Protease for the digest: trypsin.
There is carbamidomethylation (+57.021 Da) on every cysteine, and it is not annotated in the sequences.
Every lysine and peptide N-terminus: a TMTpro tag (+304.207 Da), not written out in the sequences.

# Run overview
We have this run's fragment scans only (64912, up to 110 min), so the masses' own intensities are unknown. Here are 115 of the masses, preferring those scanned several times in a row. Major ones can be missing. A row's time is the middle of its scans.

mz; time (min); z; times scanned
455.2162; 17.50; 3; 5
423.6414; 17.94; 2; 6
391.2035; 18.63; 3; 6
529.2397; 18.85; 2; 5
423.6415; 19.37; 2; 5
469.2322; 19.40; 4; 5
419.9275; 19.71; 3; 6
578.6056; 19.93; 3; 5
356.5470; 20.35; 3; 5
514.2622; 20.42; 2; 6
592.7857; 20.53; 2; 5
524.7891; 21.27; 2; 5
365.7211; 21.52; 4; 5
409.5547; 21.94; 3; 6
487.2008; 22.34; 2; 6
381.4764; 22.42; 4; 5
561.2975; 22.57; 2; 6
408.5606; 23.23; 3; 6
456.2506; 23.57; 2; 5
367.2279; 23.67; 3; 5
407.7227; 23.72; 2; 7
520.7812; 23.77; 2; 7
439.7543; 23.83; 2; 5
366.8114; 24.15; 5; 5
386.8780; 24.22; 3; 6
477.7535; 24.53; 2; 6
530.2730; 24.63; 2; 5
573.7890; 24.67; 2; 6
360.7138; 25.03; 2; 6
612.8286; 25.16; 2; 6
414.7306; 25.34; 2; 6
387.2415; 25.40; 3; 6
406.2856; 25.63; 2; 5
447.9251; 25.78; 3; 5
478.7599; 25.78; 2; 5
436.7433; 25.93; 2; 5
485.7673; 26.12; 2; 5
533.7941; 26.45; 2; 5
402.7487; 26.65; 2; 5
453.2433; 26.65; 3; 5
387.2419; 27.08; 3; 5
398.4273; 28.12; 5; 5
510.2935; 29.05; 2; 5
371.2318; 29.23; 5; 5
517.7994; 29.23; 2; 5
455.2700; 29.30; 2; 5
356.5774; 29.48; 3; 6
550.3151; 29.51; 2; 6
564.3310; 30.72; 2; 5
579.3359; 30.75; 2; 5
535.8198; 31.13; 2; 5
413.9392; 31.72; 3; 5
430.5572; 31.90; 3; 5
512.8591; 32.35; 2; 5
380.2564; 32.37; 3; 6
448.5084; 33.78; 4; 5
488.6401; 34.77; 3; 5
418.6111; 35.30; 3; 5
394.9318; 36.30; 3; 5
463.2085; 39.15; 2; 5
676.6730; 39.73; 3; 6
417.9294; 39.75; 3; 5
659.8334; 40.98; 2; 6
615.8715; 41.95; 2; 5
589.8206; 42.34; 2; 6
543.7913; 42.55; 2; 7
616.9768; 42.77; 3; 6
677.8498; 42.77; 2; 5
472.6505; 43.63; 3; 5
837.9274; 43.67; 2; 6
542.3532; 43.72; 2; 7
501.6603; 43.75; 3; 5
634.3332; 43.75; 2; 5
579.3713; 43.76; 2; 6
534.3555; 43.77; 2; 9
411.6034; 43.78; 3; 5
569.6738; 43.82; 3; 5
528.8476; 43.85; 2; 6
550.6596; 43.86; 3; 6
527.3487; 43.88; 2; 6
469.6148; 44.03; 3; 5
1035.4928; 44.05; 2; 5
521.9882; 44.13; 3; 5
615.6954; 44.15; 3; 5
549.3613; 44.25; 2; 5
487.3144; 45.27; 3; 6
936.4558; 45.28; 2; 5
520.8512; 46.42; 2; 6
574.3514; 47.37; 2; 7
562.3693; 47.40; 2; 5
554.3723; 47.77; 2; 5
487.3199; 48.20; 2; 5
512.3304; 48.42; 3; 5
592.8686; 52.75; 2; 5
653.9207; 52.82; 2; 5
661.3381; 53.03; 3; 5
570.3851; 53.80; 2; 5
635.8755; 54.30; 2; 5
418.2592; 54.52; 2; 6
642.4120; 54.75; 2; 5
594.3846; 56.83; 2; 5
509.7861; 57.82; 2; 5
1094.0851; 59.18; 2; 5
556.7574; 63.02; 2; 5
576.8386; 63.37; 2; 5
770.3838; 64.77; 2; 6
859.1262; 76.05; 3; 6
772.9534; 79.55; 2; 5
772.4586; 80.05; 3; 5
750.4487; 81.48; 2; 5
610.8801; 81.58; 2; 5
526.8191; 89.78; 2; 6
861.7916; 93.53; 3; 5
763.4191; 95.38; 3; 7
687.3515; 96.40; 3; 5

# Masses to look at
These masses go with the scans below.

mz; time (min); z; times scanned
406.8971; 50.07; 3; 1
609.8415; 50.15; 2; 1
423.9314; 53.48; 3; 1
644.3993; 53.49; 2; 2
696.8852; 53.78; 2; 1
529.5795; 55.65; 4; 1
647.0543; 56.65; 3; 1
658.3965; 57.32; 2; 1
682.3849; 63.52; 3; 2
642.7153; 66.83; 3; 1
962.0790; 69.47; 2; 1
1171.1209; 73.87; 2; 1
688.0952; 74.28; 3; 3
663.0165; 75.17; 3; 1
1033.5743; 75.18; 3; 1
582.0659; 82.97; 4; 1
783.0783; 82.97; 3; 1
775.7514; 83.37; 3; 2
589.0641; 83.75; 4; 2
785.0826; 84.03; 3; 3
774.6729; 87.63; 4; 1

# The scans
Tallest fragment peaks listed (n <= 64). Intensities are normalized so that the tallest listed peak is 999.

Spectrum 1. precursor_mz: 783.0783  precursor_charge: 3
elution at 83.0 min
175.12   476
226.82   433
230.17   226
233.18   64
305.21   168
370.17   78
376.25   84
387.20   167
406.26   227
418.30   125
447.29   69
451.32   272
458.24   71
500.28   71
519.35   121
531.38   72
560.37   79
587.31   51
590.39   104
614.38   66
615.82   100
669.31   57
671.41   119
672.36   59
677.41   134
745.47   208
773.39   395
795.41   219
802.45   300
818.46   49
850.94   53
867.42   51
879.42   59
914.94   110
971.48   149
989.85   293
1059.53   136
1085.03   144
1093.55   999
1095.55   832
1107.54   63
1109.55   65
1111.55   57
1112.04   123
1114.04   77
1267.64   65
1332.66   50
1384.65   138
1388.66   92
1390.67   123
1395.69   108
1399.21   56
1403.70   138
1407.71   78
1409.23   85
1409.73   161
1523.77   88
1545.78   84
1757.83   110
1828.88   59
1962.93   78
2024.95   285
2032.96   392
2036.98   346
Labelled peaks: y1 +K (451.32); y2 +Y (614.38); y3 +G (671.41); y4 +M (802.45); y8 (1267.64); y9 +Q (1395.69); y12 +SFQ (1757.83); y12++ (879.42); y13 +A (1828.88); y13++ (914.94); y14++ +I (971.48); b1 +T (406.26); b2 +I (519.35); b3 +A (590.39); b4 +S (677.41); b11 (1545.78); intact tag (305.21)
Proposed sequence: TIASFQQQLSDMGYK plus a sodium ion in place of a proton (+21.982 Da), site not determined
Confidence: fairly high

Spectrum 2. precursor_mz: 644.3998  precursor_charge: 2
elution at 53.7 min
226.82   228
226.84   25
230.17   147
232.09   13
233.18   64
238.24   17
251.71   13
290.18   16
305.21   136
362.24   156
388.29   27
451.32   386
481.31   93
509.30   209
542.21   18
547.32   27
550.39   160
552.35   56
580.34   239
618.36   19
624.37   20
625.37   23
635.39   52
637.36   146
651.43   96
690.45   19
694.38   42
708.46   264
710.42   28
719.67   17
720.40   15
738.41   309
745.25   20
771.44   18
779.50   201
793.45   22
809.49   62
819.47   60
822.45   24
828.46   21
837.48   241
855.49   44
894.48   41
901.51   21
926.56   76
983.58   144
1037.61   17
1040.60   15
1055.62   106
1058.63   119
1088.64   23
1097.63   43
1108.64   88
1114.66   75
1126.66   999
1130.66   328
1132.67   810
Labelled peaks: y1 +K (451.32); y2 +V (550.39); y3 +T (651.43); y4 +G (708.46); y5 +A (779.50); y6 +F (926.56); b1 +G (362.24); b2 +F (509.30); b3 +A (580.34); b4 +G (637.36); b5 +T (738.41); b6 +V (837.48); y4-H2O (690.45); b5-H2O (720.40); b6-H2O (819.47); a2 (481.31); a3 (552.35); a5 (710.42); a6 (809.49); parent-H2O++ (635.39); intact tag (305.21)
Proposed sequence: GFAGTVK
Confidence: high

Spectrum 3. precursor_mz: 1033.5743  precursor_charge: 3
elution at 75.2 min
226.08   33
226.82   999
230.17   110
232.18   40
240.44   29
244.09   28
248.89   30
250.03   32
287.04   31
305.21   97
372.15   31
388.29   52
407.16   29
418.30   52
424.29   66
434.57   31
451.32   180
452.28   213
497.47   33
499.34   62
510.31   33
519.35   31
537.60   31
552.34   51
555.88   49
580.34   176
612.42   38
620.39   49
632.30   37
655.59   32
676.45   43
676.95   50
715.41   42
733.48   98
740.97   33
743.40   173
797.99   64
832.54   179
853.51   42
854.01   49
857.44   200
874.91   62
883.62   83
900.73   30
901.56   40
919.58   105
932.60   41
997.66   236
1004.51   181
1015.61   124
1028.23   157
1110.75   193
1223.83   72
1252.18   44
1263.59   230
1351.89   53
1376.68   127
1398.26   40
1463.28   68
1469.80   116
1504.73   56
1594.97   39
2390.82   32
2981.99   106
Labelled peaks: y1 +K (451.32); y2 +K (883.62); y3 +N (997.66); y3++ (499.34); y4 +I (1110.75); y4++ (555.88); y5 +I (1223.83); y5++ (612.42); y6 +Q (1351.89); y6++ (676.45); y7++ +E (740.97); y8 +N (1594.97); y8++ (797.99); b1 +F (452.28); b2 +Q (580.34); b3 +Y (743.40); b4 +N (857.44); b5 +F (1004.51); b8 +GSD (1263.59); b9 +I (1376.68); b10 +Q (1504.73); y9-NH3++ (853.51); a1 (424.29); a2 (552.34); a3 (715.41); int. NE-H2O (226.08); int. NE (244.09); int. QNE (372.15); int. FGSD (407.16); intact tag (305.21); y6++ isotope (676.95)
Proposed sequence: FQYNFGSDIQNEQIINKK
Confidence: high

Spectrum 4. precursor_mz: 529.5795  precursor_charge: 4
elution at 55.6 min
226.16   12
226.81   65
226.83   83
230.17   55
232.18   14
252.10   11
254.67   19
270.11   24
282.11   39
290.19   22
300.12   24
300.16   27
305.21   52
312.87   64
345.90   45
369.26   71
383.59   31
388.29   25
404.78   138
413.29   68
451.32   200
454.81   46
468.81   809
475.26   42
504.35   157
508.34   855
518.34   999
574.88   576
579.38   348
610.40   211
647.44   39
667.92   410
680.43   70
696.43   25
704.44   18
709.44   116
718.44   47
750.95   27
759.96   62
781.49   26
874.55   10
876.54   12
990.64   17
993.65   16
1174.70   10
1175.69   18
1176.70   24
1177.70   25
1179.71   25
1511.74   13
Labelled peaks: y1 +K (451.32); y1++ (226.16); y2 +G (508.34); y2++ (254.67); y3 +A (579.38); y3++ (290.19); y4 +T (680.43); b1++ +K (369.26); b2++ +A (404.78); b3++ +Q (468.81); b4++ +V (518.34); b5++ +L (574.88); b6++ +A (610.40); b7++ +D (667.92); b8++ +T (718.44); y7-H2O++ (475.26); b8-H2O++ (709.44); b9-H2O++ (759.96); int. LAD (300.16); intact tag (305.21)
Proposed sequence: KAQVLADTTAGK
Confidence: high

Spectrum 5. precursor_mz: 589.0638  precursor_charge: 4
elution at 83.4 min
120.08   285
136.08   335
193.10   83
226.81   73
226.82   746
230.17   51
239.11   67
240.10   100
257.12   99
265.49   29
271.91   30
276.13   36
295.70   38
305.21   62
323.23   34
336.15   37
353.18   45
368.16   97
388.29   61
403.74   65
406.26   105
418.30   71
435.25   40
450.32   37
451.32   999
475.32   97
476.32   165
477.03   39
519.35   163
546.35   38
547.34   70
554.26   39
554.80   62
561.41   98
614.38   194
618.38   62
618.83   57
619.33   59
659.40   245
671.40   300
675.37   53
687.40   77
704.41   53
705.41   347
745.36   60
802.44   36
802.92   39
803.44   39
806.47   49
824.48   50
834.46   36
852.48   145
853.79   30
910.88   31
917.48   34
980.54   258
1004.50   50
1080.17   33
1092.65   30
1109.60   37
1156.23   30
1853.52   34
Labelled peaks: no ion series assigned
Proposed sequence: unassigned

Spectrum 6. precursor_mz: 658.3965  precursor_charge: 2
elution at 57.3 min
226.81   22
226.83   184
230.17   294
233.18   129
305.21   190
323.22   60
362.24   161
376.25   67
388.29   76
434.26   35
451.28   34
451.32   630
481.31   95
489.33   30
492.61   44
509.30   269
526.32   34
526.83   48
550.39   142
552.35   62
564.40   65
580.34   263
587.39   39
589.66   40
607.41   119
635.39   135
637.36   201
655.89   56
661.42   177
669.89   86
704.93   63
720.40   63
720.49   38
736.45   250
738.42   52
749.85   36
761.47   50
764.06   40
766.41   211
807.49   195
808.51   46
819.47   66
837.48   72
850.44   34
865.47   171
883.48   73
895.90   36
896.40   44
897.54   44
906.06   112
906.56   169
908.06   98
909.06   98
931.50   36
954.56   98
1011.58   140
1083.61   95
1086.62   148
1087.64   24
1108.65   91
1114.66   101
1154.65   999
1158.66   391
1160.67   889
Compared with scan 2, this peptide measures about 27.99 Da heavier. The peaks in common include scan 2's b1, b2, b3, b4, y1 and y2. Moved by the same mass: scan 2's b5 to 766.41, b6 to 865.47, y4 to 736.45, y5 to 807.49, y6 to 954.56.
Labelled peaks: y1 +K (451.32); y2 +V (550.39); y4 +GT(fo) (736.45); y5 +A (807.49); y6 +F (954.56); b1 +G (362.24); b2 +F (509.30); b3 +A (580.34); b4 +G (637.36); b5 +T(fo) (766.41); b6 +V (865.47); y3-H2O (661.42); a2 (481.31); a3 (552.35); a6 (837.48); intact tag (305.21)
Proposed sequence: GFAGT(fo)VK
Confidence: fairly high

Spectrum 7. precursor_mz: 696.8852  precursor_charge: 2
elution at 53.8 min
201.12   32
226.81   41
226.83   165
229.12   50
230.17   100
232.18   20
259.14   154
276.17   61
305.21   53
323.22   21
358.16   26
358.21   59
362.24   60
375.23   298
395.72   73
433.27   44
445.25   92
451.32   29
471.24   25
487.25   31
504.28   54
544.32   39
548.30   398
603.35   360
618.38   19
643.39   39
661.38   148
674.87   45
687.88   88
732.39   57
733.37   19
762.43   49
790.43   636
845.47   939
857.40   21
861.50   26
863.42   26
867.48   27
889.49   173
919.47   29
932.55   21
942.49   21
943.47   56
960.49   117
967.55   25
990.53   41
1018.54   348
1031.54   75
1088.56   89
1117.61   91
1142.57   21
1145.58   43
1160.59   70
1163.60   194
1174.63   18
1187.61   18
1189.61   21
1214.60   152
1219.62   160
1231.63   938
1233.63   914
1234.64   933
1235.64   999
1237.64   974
Labelled peaks: y2 +TR (276.17); y3 +V (375.23); y4 +E (504.28); y5 +V (603.35); y6 +E (732.39); y7 +L (845.47); y8 +D (960.49); y9 +A (1031.54); b1 +G (362.24); b2 +A (433.27); b3 +D (548.30); b4 +L (661.38); b5 +E (790.43); b6 +V (889.49); b7 +E (1018.54); b8 +V (1117.61); y2-NH3 (259.14); y3-NH3 (358.21); y4-NH3 (487.25); y8-H2O (942.49); y8-NH3 (943.47); a5 (762.43); a6 (861.50); parent-H2O++ (687.88); int. DLE (358.16); int. LEVE (471.24); intact tag (305.21)
Proposed sequence: GADLEVEVTR
Confidence: high

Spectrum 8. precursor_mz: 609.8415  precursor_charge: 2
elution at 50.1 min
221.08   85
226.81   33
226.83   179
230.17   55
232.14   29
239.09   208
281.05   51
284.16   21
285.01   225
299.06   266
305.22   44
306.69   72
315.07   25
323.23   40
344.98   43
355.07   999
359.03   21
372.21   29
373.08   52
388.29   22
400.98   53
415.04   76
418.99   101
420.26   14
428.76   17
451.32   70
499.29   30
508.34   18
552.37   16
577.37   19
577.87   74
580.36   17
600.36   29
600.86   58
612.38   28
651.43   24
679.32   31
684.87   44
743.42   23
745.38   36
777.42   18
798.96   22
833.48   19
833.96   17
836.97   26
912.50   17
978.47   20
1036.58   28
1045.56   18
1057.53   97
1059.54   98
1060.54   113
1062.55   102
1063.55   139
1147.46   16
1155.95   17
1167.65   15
Labelled peaks: y2 +GR (232.14); b2 +GH (499.29); b3 +I (612.38); b4 +M (743.42); b4++ (372.21); b5++ +I (428.76); intact tag (305.22)
Proposed sequence: GHIMIMGR
Confidence: fairly high

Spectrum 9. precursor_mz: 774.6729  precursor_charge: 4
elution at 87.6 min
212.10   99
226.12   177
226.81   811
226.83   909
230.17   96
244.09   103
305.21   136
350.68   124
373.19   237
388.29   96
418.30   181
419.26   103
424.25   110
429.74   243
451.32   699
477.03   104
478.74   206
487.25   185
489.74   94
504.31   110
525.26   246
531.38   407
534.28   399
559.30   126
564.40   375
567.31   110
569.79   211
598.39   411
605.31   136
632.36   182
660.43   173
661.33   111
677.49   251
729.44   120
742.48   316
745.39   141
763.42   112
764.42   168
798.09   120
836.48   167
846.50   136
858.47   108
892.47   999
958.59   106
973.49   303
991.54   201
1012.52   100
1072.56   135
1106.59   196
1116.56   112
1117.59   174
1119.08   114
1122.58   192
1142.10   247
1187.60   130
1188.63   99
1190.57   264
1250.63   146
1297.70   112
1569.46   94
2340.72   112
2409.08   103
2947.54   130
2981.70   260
Labelled peaks: y1 +K (451.32); y2 +F (598.39); y3 +M (729.44); y6 +PQY (1117.59); y6++ (559.30); y7 +A (1188.63); b1 +I (418.30); b2 +I (531.38); b4 +PN (742.48); b9 (1297.70); y15-NH3++ (1012.52); intact tag (305.21)
Proposed sequence: IIPNPESQNPETALVAPQYMFK
Confidence: fairly high

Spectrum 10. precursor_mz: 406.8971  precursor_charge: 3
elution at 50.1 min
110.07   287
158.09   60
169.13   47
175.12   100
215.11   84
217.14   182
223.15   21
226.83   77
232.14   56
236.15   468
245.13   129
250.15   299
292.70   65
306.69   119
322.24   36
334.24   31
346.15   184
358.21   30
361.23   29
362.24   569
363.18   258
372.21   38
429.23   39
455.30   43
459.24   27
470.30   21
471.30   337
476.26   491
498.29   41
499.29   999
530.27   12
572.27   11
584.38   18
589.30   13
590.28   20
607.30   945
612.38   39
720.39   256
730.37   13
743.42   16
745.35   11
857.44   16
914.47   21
The same neutral mass as scan 8, at another charge and at about the same time. Shared peaks include scan 8's b2, b3, b4, b4++ and y2.
Labelled peaks: y1 +R (175.12); y2 +G (232.14); y3 +M (363.18); y4 +I (476.26); y5 +M (607.30); y6 +I (720.39); y7 +H (857.44); y7++ (429.23); b1 +G (362.24); b2 +H (499.29); b2++ (250.15); b3 +I (612.38); b3++ (306.69); b4 +M (743.42); b4++ (372.21); y1-NH3 (158.09); y2-NH3 (215.11); y3-NH3 (346.15); y4-NH3 (459.24); y5-NH3 (590.28); a1 (334.24); a2 (471.30); a3 (584.38); int. IM-CO (217.14); int. IM (245.13); int. IMI (358.21); immonium H (110.07)
Proposed sequence: GHIMIMGR
Confidence: high

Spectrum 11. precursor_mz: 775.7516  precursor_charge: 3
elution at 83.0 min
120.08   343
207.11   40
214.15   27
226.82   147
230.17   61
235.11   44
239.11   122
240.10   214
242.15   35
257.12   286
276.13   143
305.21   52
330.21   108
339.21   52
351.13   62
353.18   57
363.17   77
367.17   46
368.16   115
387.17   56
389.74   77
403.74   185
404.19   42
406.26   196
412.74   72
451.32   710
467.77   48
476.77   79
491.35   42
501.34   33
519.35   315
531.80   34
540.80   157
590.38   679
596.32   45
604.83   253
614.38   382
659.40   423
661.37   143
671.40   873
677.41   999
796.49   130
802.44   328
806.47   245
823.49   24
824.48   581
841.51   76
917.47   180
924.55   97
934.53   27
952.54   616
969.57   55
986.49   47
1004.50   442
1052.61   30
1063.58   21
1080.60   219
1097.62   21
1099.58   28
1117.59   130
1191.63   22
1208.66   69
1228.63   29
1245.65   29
Compared with scan 1, this peptide measures about 21.98 Da lighter. Shared peaks include scan 1's b1, b2, b3, b4, y1, y2, y3 and y4. Shifted by that mass: scan 1's y8 to 1245.65.
Labelled peaks: y1 +K (451.32); y2 +Y (614.38); y3 +G (671.40); y4 +M (802.44); y5 +D (917.47); y6 +S (1004.50); y7 +L (1117.59); y8 +Q (1245.65); b1 +T (406.26); b2 +I (519.35); b3 +A (590.38); b4 +S (677.41); b5 +F (824.48); b6 +Q (952.54); b7 +Q (1080.60); b8 +Q (1208.66); y6-H2O (986.49); y7-H2O (1099.58); y8-NH3 (1228.63); b2-H2O (501.34); b4-H2O (659.40); b5-H2O (806.47); b6-H2O (934.53); b7-NH3 (1063.58); b8-NH3 (1191.63); a2 (491.35); a5 (796.49); a6 (924.55); a7 (1052.61); int. SF-CO (207.11); int. QL-CO (214.15); int. SF (235.11); int. QL (242.15); int. QQ (257.12); int. FQ (276.13); int. SFQ (363.17); int. FQQ (404.19); immonium F (120.08); intact tag (305.21)
Proposed sequence: TIASFQQQLSDMGYK
Confidence: high

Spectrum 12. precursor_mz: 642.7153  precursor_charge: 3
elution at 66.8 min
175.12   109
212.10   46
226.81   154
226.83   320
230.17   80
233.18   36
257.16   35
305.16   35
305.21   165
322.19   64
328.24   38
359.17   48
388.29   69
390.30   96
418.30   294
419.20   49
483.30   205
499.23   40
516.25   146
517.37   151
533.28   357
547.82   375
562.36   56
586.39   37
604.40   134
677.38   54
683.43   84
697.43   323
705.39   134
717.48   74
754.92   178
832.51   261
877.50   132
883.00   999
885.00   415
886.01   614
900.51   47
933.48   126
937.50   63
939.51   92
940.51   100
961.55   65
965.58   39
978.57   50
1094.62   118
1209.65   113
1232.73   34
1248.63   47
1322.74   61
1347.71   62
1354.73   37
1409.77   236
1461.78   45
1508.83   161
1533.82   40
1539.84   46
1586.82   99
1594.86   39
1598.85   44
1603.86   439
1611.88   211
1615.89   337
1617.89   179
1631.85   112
Labelled peaks: y1 +R (175.12); y2 +F (322.19); y4 +PN (533.28); y5 +K (965.58); y5++ (483.30); y6 +E (1094.62); y6++ (547.82); y7 +D (1209.65); y8 +I (1322.74); y9 +S (1409.77); y9++ (705.39); y10 +V (1508.83); y10++ (754.92); b1 +L (418.30); b2 +V (517.37); b3 +S (604.40); b4 +I (717.48); b5 +D (832.51); b6 +E (961.55); b7++ +K (697.43); y2-NH3 (305.16); y3-NH3 (419.20); y4-NH3 (516.25); b3-H2O (586.39); a1 (390.30); int. PN (212.10); int. PNF (359.17); int. EK (562.36); int. DEK (677.38); intact tag (305.21)
Proposed sequence: LVSIDEKPNFR
Confidence: high

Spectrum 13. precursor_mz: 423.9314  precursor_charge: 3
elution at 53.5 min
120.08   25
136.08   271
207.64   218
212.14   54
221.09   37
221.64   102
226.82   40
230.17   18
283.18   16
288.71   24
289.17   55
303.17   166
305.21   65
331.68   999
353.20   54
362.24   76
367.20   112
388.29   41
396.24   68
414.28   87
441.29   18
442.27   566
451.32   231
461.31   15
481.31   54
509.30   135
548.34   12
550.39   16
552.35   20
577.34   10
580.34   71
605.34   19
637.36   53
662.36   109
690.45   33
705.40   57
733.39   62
Compared with scan 2, the neutral mass is about 18.01 Da lighter. The peaks in common include scan 2's b1, b2, b3, b4, y1 and y2. Shifted by that mass: that scan's y4 to 690.45.
Labelled peaks: y1 +K (451.32); y2 +V (550.39); y4 +GT(-h2o) (690.45); b1 +G (362.24); b2 +F (509.30); b3 +A (580.34); b4 +G (637.36); a2 (481.31); a3 (552.35); immonium F (120.08); intact tag (305.21)
Proposed sequence: GFAGT(-h2o)VK
Confidence: fairly high

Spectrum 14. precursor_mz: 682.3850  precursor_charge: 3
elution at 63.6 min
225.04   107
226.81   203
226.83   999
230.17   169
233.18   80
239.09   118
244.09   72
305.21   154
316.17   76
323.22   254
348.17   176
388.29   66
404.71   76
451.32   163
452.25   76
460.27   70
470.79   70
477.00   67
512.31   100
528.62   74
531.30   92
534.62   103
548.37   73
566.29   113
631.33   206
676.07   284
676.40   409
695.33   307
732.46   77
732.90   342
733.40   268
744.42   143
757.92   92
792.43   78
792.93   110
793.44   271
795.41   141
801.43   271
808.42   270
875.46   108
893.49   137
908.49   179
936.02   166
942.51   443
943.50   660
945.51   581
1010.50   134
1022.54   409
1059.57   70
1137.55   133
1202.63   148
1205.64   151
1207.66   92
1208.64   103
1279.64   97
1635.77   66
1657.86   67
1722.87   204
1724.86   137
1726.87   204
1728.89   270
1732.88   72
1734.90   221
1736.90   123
Labelled peaks: y3 +WVR (460.27); y4 +A (531.30); y6 +TY (795.41); y7 +L (908.49); y8 +N (1022.54); y9 +D (1137.55); b4++ (512.31); b7++ +NLT (676.40); b8++ +Y (757.92); b9++ +A (793.44); b11++ +WV (936.02); intact tag (305.21)
Proposed sequence: GNKDNLTYAWVR
Confidence: high

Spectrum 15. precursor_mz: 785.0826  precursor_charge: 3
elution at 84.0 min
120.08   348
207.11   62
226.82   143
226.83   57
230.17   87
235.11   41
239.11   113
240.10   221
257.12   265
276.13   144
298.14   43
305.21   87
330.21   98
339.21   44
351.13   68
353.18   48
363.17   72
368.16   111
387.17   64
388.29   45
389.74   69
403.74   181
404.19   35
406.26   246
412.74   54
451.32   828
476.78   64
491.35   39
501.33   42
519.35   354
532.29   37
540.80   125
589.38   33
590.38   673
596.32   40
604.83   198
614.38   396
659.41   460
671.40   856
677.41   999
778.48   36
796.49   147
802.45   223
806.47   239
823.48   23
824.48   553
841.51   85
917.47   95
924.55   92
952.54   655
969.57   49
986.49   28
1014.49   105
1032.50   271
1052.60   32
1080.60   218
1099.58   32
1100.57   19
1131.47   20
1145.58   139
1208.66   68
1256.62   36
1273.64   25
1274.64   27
Against scan 11, the neutral mass is about 27.99 Da heavier. Shared peaks include that scan's b6, b7, b8, y1, y2, y3, y4 and y5. Moved by the same mass: scan 11's y6 to 1032.50, y7 to 1145.58, y8 to 1273.64.
Labelled peaks: y1 +K (451.32); y2 +Y (614.38); y3 +G (671.40); y4 +M (802.45); y5 +D (917.47); y6 +S(fo) (1032.50); y7 +L (1145.58); y8 +Q (1273.64); b1 +T (406.26); b2 +I (519.35); b3 +A (590.38); b4 +S (677.41); b5 +F (824.48); b6 +Q (952.54); b7 +Q (1080.60); b8 +Q (1208.66); y6-H2O (1014.49); y8-NH3 (1256.62); b2-H2O (501.33); b4-H2O (659.41); b5-H2O (806.47); a2 (491.35); a5 (796.49); a6 (924.55); int. SF-CO (207.11); int. SF (235.11); int. QQ (257.12); int. FQ (276.13); int. SFQ (363.17); int. FQQ (404.19); immonium F (120.08); intact tag (305.21); y8 isotope (1274.64)
Proposed sequence: TIASFQQQLS(fo)DMGYK
Confidence: fairly high

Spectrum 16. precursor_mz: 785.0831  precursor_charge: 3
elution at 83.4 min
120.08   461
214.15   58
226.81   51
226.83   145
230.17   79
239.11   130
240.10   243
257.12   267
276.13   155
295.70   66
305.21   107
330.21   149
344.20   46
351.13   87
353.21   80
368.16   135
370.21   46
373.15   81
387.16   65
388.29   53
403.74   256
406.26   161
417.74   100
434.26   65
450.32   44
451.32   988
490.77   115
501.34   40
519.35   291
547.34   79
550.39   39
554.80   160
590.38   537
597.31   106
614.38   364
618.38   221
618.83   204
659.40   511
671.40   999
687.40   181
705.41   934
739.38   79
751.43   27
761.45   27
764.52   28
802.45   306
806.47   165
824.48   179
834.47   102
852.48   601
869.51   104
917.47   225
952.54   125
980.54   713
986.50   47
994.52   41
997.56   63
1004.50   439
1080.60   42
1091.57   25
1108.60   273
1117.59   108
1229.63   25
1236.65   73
Labelled peaks: no ion series assigned
Proposed sequence: not identified

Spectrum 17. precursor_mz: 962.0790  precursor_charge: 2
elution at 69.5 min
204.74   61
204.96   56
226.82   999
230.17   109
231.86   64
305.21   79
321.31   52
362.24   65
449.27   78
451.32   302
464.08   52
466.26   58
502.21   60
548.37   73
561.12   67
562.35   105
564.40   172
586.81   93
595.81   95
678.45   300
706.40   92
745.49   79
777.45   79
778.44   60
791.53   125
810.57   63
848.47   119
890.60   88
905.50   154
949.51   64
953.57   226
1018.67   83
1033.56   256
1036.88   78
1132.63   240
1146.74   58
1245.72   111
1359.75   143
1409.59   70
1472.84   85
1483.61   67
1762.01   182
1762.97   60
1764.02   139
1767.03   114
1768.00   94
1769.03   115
Labelled peaks: y1 +K (451.32); y2 +L (564.40); y3 +N (678.45); y4 +I (791.53); y5 +V (890.60); y6 +Q (1018.67); b1 +G (362.24); b2 +S (449.27); b3 +L (562.35); b5 +GS (706.40); b6 +A (777.45); b7 +Q (905.50); b8 +Q (1033.56); b9 +V (1132.63); b10 +I (1245.72); b11 +N (1359.75); b12 +L (1472.84); parent-NH3++ (953.57); intact tag (305.21)
Proposed sequence: GSLGSAQQVINLK
Confidence: high

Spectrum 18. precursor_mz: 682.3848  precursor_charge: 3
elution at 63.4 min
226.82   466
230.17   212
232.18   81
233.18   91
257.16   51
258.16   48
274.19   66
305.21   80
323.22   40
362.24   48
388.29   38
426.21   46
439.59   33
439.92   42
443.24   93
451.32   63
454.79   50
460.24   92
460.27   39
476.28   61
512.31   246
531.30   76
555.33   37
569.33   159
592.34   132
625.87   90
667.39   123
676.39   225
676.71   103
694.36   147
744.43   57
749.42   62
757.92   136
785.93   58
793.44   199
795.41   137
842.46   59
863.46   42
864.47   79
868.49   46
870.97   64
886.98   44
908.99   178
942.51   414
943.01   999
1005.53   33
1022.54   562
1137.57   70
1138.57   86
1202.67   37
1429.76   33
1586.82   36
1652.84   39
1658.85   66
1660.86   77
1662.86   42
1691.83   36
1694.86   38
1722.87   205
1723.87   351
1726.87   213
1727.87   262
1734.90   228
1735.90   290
Same precursor as scan 14 and at about the same time. Recurring here: that scan's b4++, b7++, b8++, b9++, y4, y6, y8 and y9.
Labelled peaks: y2 +VR (274.19); y4 +AW (531.30); y5 +Y (694.36); y6 +T (795.41); y8 +NL (1022.54); y9 +D (1137.57); y11++ +NK (842.46); b1 +G (362.24); b2 +N (476.28); b3++ +K (454.79); b4++ +D (512.31); b5++ +N (569.33); b6++ +L (625.87); b7++ +T (676.39); b8++ +Y (757.92); b9++ +A (793.44); y2-NH3 (257.16); y3-NH3 (443.24); b7-H2O++ (667.39); parent-NH3+++ (676.71); intact tag (305.21); y9 isotope (1138.57)
Proposed sequence: GNKDNLTYAWVR
Confidence: high

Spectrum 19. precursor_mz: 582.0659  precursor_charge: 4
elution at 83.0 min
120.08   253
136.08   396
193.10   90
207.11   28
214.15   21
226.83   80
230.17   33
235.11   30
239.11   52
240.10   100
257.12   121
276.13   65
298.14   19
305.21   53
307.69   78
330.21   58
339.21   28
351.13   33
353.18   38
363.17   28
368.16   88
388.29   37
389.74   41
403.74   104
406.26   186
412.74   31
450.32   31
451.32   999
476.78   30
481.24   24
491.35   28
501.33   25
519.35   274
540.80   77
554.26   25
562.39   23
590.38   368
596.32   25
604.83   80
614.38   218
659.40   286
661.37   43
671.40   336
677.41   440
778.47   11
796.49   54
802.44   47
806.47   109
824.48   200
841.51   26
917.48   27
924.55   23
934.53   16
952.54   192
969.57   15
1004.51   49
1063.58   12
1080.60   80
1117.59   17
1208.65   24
The same neutral mass as scan 11, in a different charge state and at about the same time. The peaks in common include scan 11's b7, y1, y2, y3, y4, y5, y6 and y7.
Labelled peaks: y1 +K (451.32); y2 +Y (614.38); y2++ (307.69); y3 +G (671.40); y4 +M (802.44); y5 +D (917.48); y6 +S (1004.51); y7 +L (1117.59); b1 +T (406.26); b2 +I (519.35); b3 +A (590.38); b4 +S (677.41); b5 +F (824.48); b6 +Q (952.54); b7 +Q (1080.60); b2-H2O (501.33); b4-H2O (659.40); b5-H2O (806.47); b6-H2O (934.53); b7-NH3 (1063.58); a2 (491.35); a3 (562.39); a5 (796.49); a6 (924.55); int. SF-CO (207.11); int. SF (235.11); int. QQ (257.12); int. FQ (276.13); int. SFQ (363.17); immonium F (120.08); immonium Y (136.08); intact tag (305.21)
Proposed sequence: TIASFQQQLSDMGYK
Confidence: high

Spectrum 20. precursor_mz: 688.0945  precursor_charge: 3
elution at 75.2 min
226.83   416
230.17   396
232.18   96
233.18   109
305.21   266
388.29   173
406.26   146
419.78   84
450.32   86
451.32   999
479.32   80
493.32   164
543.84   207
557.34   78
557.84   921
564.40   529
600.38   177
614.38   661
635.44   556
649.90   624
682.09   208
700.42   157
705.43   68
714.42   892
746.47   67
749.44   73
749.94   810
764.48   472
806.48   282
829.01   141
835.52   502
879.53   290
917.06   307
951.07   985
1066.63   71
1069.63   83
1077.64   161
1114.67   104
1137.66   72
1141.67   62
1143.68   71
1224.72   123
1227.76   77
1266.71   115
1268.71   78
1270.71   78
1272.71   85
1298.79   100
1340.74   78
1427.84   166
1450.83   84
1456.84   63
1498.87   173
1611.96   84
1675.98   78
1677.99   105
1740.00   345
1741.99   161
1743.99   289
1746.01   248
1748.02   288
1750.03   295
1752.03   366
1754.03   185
Labelled peaks: y1 +K (451.32); y2 +L (564.40); y3 +A (635.44); y4 +E (764.48); y5 +A (835.52); y7 +EL (1077.64); y8 +F (1224.72); y9++ +K (829.01); b1 +T (406.26); b2++ +K (419.78); b3++ +F (493.32); b4 +E (1114.67); b4++ (557.84); b5 +L (1227.76); b5++ (614.38); b6 +A (1298.79); b6++ (649.90); b7 +E (1427.84); b7++ (714.42); b8 +A (1498.87); b8++ (749.94); b9 +L (1611.96); b9++ (806.48); y4-H2O (746.47); parent-H2O+++ (682.09); intact tag (305.21)
Proposed sequence: TKFELAEALK
Confidence: high

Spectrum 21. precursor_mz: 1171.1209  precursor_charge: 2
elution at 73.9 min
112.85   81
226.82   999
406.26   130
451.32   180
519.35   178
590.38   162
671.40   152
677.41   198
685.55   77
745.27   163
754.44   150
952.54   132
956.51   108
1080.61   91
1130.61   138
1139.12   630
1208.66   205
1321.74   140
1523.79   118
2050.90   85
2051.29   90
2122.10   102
Against scan 19, this peptide measures about 15.99 Da heavier. The peaks in common include scan 19's b1, b2, b3, b4, b6, b7, y1 and y3.
Labelled peaks: y1 +K (451.32); y3 +GY (671.40); b1 +T (406.26); b2 +I (519.35); b3 +A (590.38); b4 +S (677.41); b6 +FQ (952.54); b7 +Q (1080.61); b8 +Q (1208.66); b9 +L (1321.74); b11 +SD (1523.79); y4-CH4SO (754.44); parent-CH4SO++ (1139.12)
Proposed sequence: TIASFQQQLSDM(ox)GYK
Confidence: high

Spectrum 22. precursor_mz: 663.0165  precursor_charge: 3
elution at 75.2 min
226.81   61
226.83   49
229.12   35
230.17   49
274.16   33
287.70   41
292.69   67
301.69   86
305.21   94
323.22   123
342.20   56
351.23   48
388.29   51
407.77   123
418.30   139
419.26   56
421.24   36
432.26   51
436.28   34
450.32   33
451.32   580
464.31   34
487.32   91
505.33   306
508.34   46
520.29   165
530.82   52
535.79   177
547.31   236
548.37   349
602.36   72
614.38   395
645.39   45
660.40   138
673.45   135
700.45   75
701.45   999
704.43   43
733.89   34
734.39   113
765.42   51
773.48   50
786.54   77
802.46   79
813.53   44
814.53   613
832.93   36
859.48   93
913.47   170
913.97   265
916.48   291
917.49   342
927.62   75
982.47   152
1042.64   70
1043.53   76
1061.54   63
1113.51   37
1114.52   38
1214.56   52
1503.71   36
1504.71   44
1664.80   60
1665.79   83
Labelled peaks: y4 (432.26); y6 +GI (602.36); y7 +Y (765.42); y9 +GC (982.47); y10 +M (1113.51); y11 +T (1214.56); b1 +N (419.26); b2 +Q (547.31); b3 +I (660.40); b4 +L (773.48); intact tag (305.21); y10 isotope (1114.52)
Proposed sequence: NQILTMGCYGIGVTR
Confidence: fairly high
Another precursor seems to contribute: LSPVIIDSGTSYK (3+, m/z 663.39): y1 (451.32); b2 (505.33); y2 (614.38); y4 (802.46); b5 (814.53); y5 (859.48); b6 (927.62); b7 (1042.64); y7 (1061.54)

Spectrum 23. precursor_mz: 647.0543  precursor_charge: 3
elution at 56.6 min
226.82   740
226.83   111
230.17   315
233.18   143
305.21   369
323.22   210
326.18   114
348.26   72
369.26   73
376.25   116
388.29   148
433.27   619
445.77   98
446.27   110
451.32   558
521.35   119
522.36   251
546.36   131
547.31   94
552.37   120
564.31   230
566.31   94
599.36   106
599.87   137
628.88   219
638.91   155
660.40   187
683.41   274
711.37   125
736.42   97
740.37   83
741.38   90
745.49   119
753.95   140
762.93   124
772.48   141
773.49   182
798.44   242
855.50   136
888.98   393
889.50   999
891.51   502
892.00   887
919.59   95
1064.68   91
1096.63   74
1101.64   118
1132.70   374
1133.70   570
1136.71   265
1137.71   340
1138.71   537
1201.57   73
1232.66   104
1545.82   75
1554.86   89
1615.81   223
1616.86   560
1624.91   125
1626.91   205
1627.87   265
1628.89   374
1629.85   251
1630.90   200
Labelled peaks: y1 +K (451.32); y2 +T (552.37); y3 +M (683.41); y4 +D (798.44); y7++ +IYK (753.95); b1 +Q (433.27); b2 +I (546.36); b5++ +YKD (628.88); intact tag (305.21)
Proposed sequence: QIYKDMTK
Confidence: high

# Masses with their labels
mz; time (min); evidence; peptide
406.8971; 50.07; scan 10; GHIMIMGR
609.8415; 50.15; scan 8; GHIMIMGR
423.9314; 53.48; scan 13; GFAGT(-h2o)VK
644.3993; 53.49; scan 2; GFAGTVK
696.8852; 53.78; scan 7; GADLEVEVTR
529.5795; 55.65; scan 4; KAQVLADTTAGK
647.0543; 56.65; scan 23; QIYKDMTK
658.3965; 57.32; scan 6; GFAGT(fo)VK
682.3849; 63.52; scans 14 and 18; GNKDNLTYAWVR
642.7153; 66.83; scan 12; LVSIDEKPNFR
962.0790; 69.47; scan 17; GSLGSAQQVINLK
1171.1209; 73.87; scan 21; TIASFQQQLSDM(ox)GYK
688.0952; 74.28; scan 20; TKFELAEALK
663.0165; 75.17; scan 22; NQILTMGCYGIGVTR
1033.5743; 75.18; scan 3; FQYNFGSDIQNEQIINKK
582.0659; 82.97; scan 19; TIASFQQQLSDMGYK
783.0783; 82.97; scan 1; TIASFQQQLSDMGYK + a sodium ion in place of a proton (+21.982 Da) (site open)
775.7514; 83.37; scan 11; TIASFQQQLSDMGYK
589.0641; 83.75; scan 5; unassigned
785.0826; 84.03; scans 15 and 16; TIASFQQQLS(fo)DMGYK
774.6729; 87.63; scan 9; IIPNPESQNPETALVAPQYMFK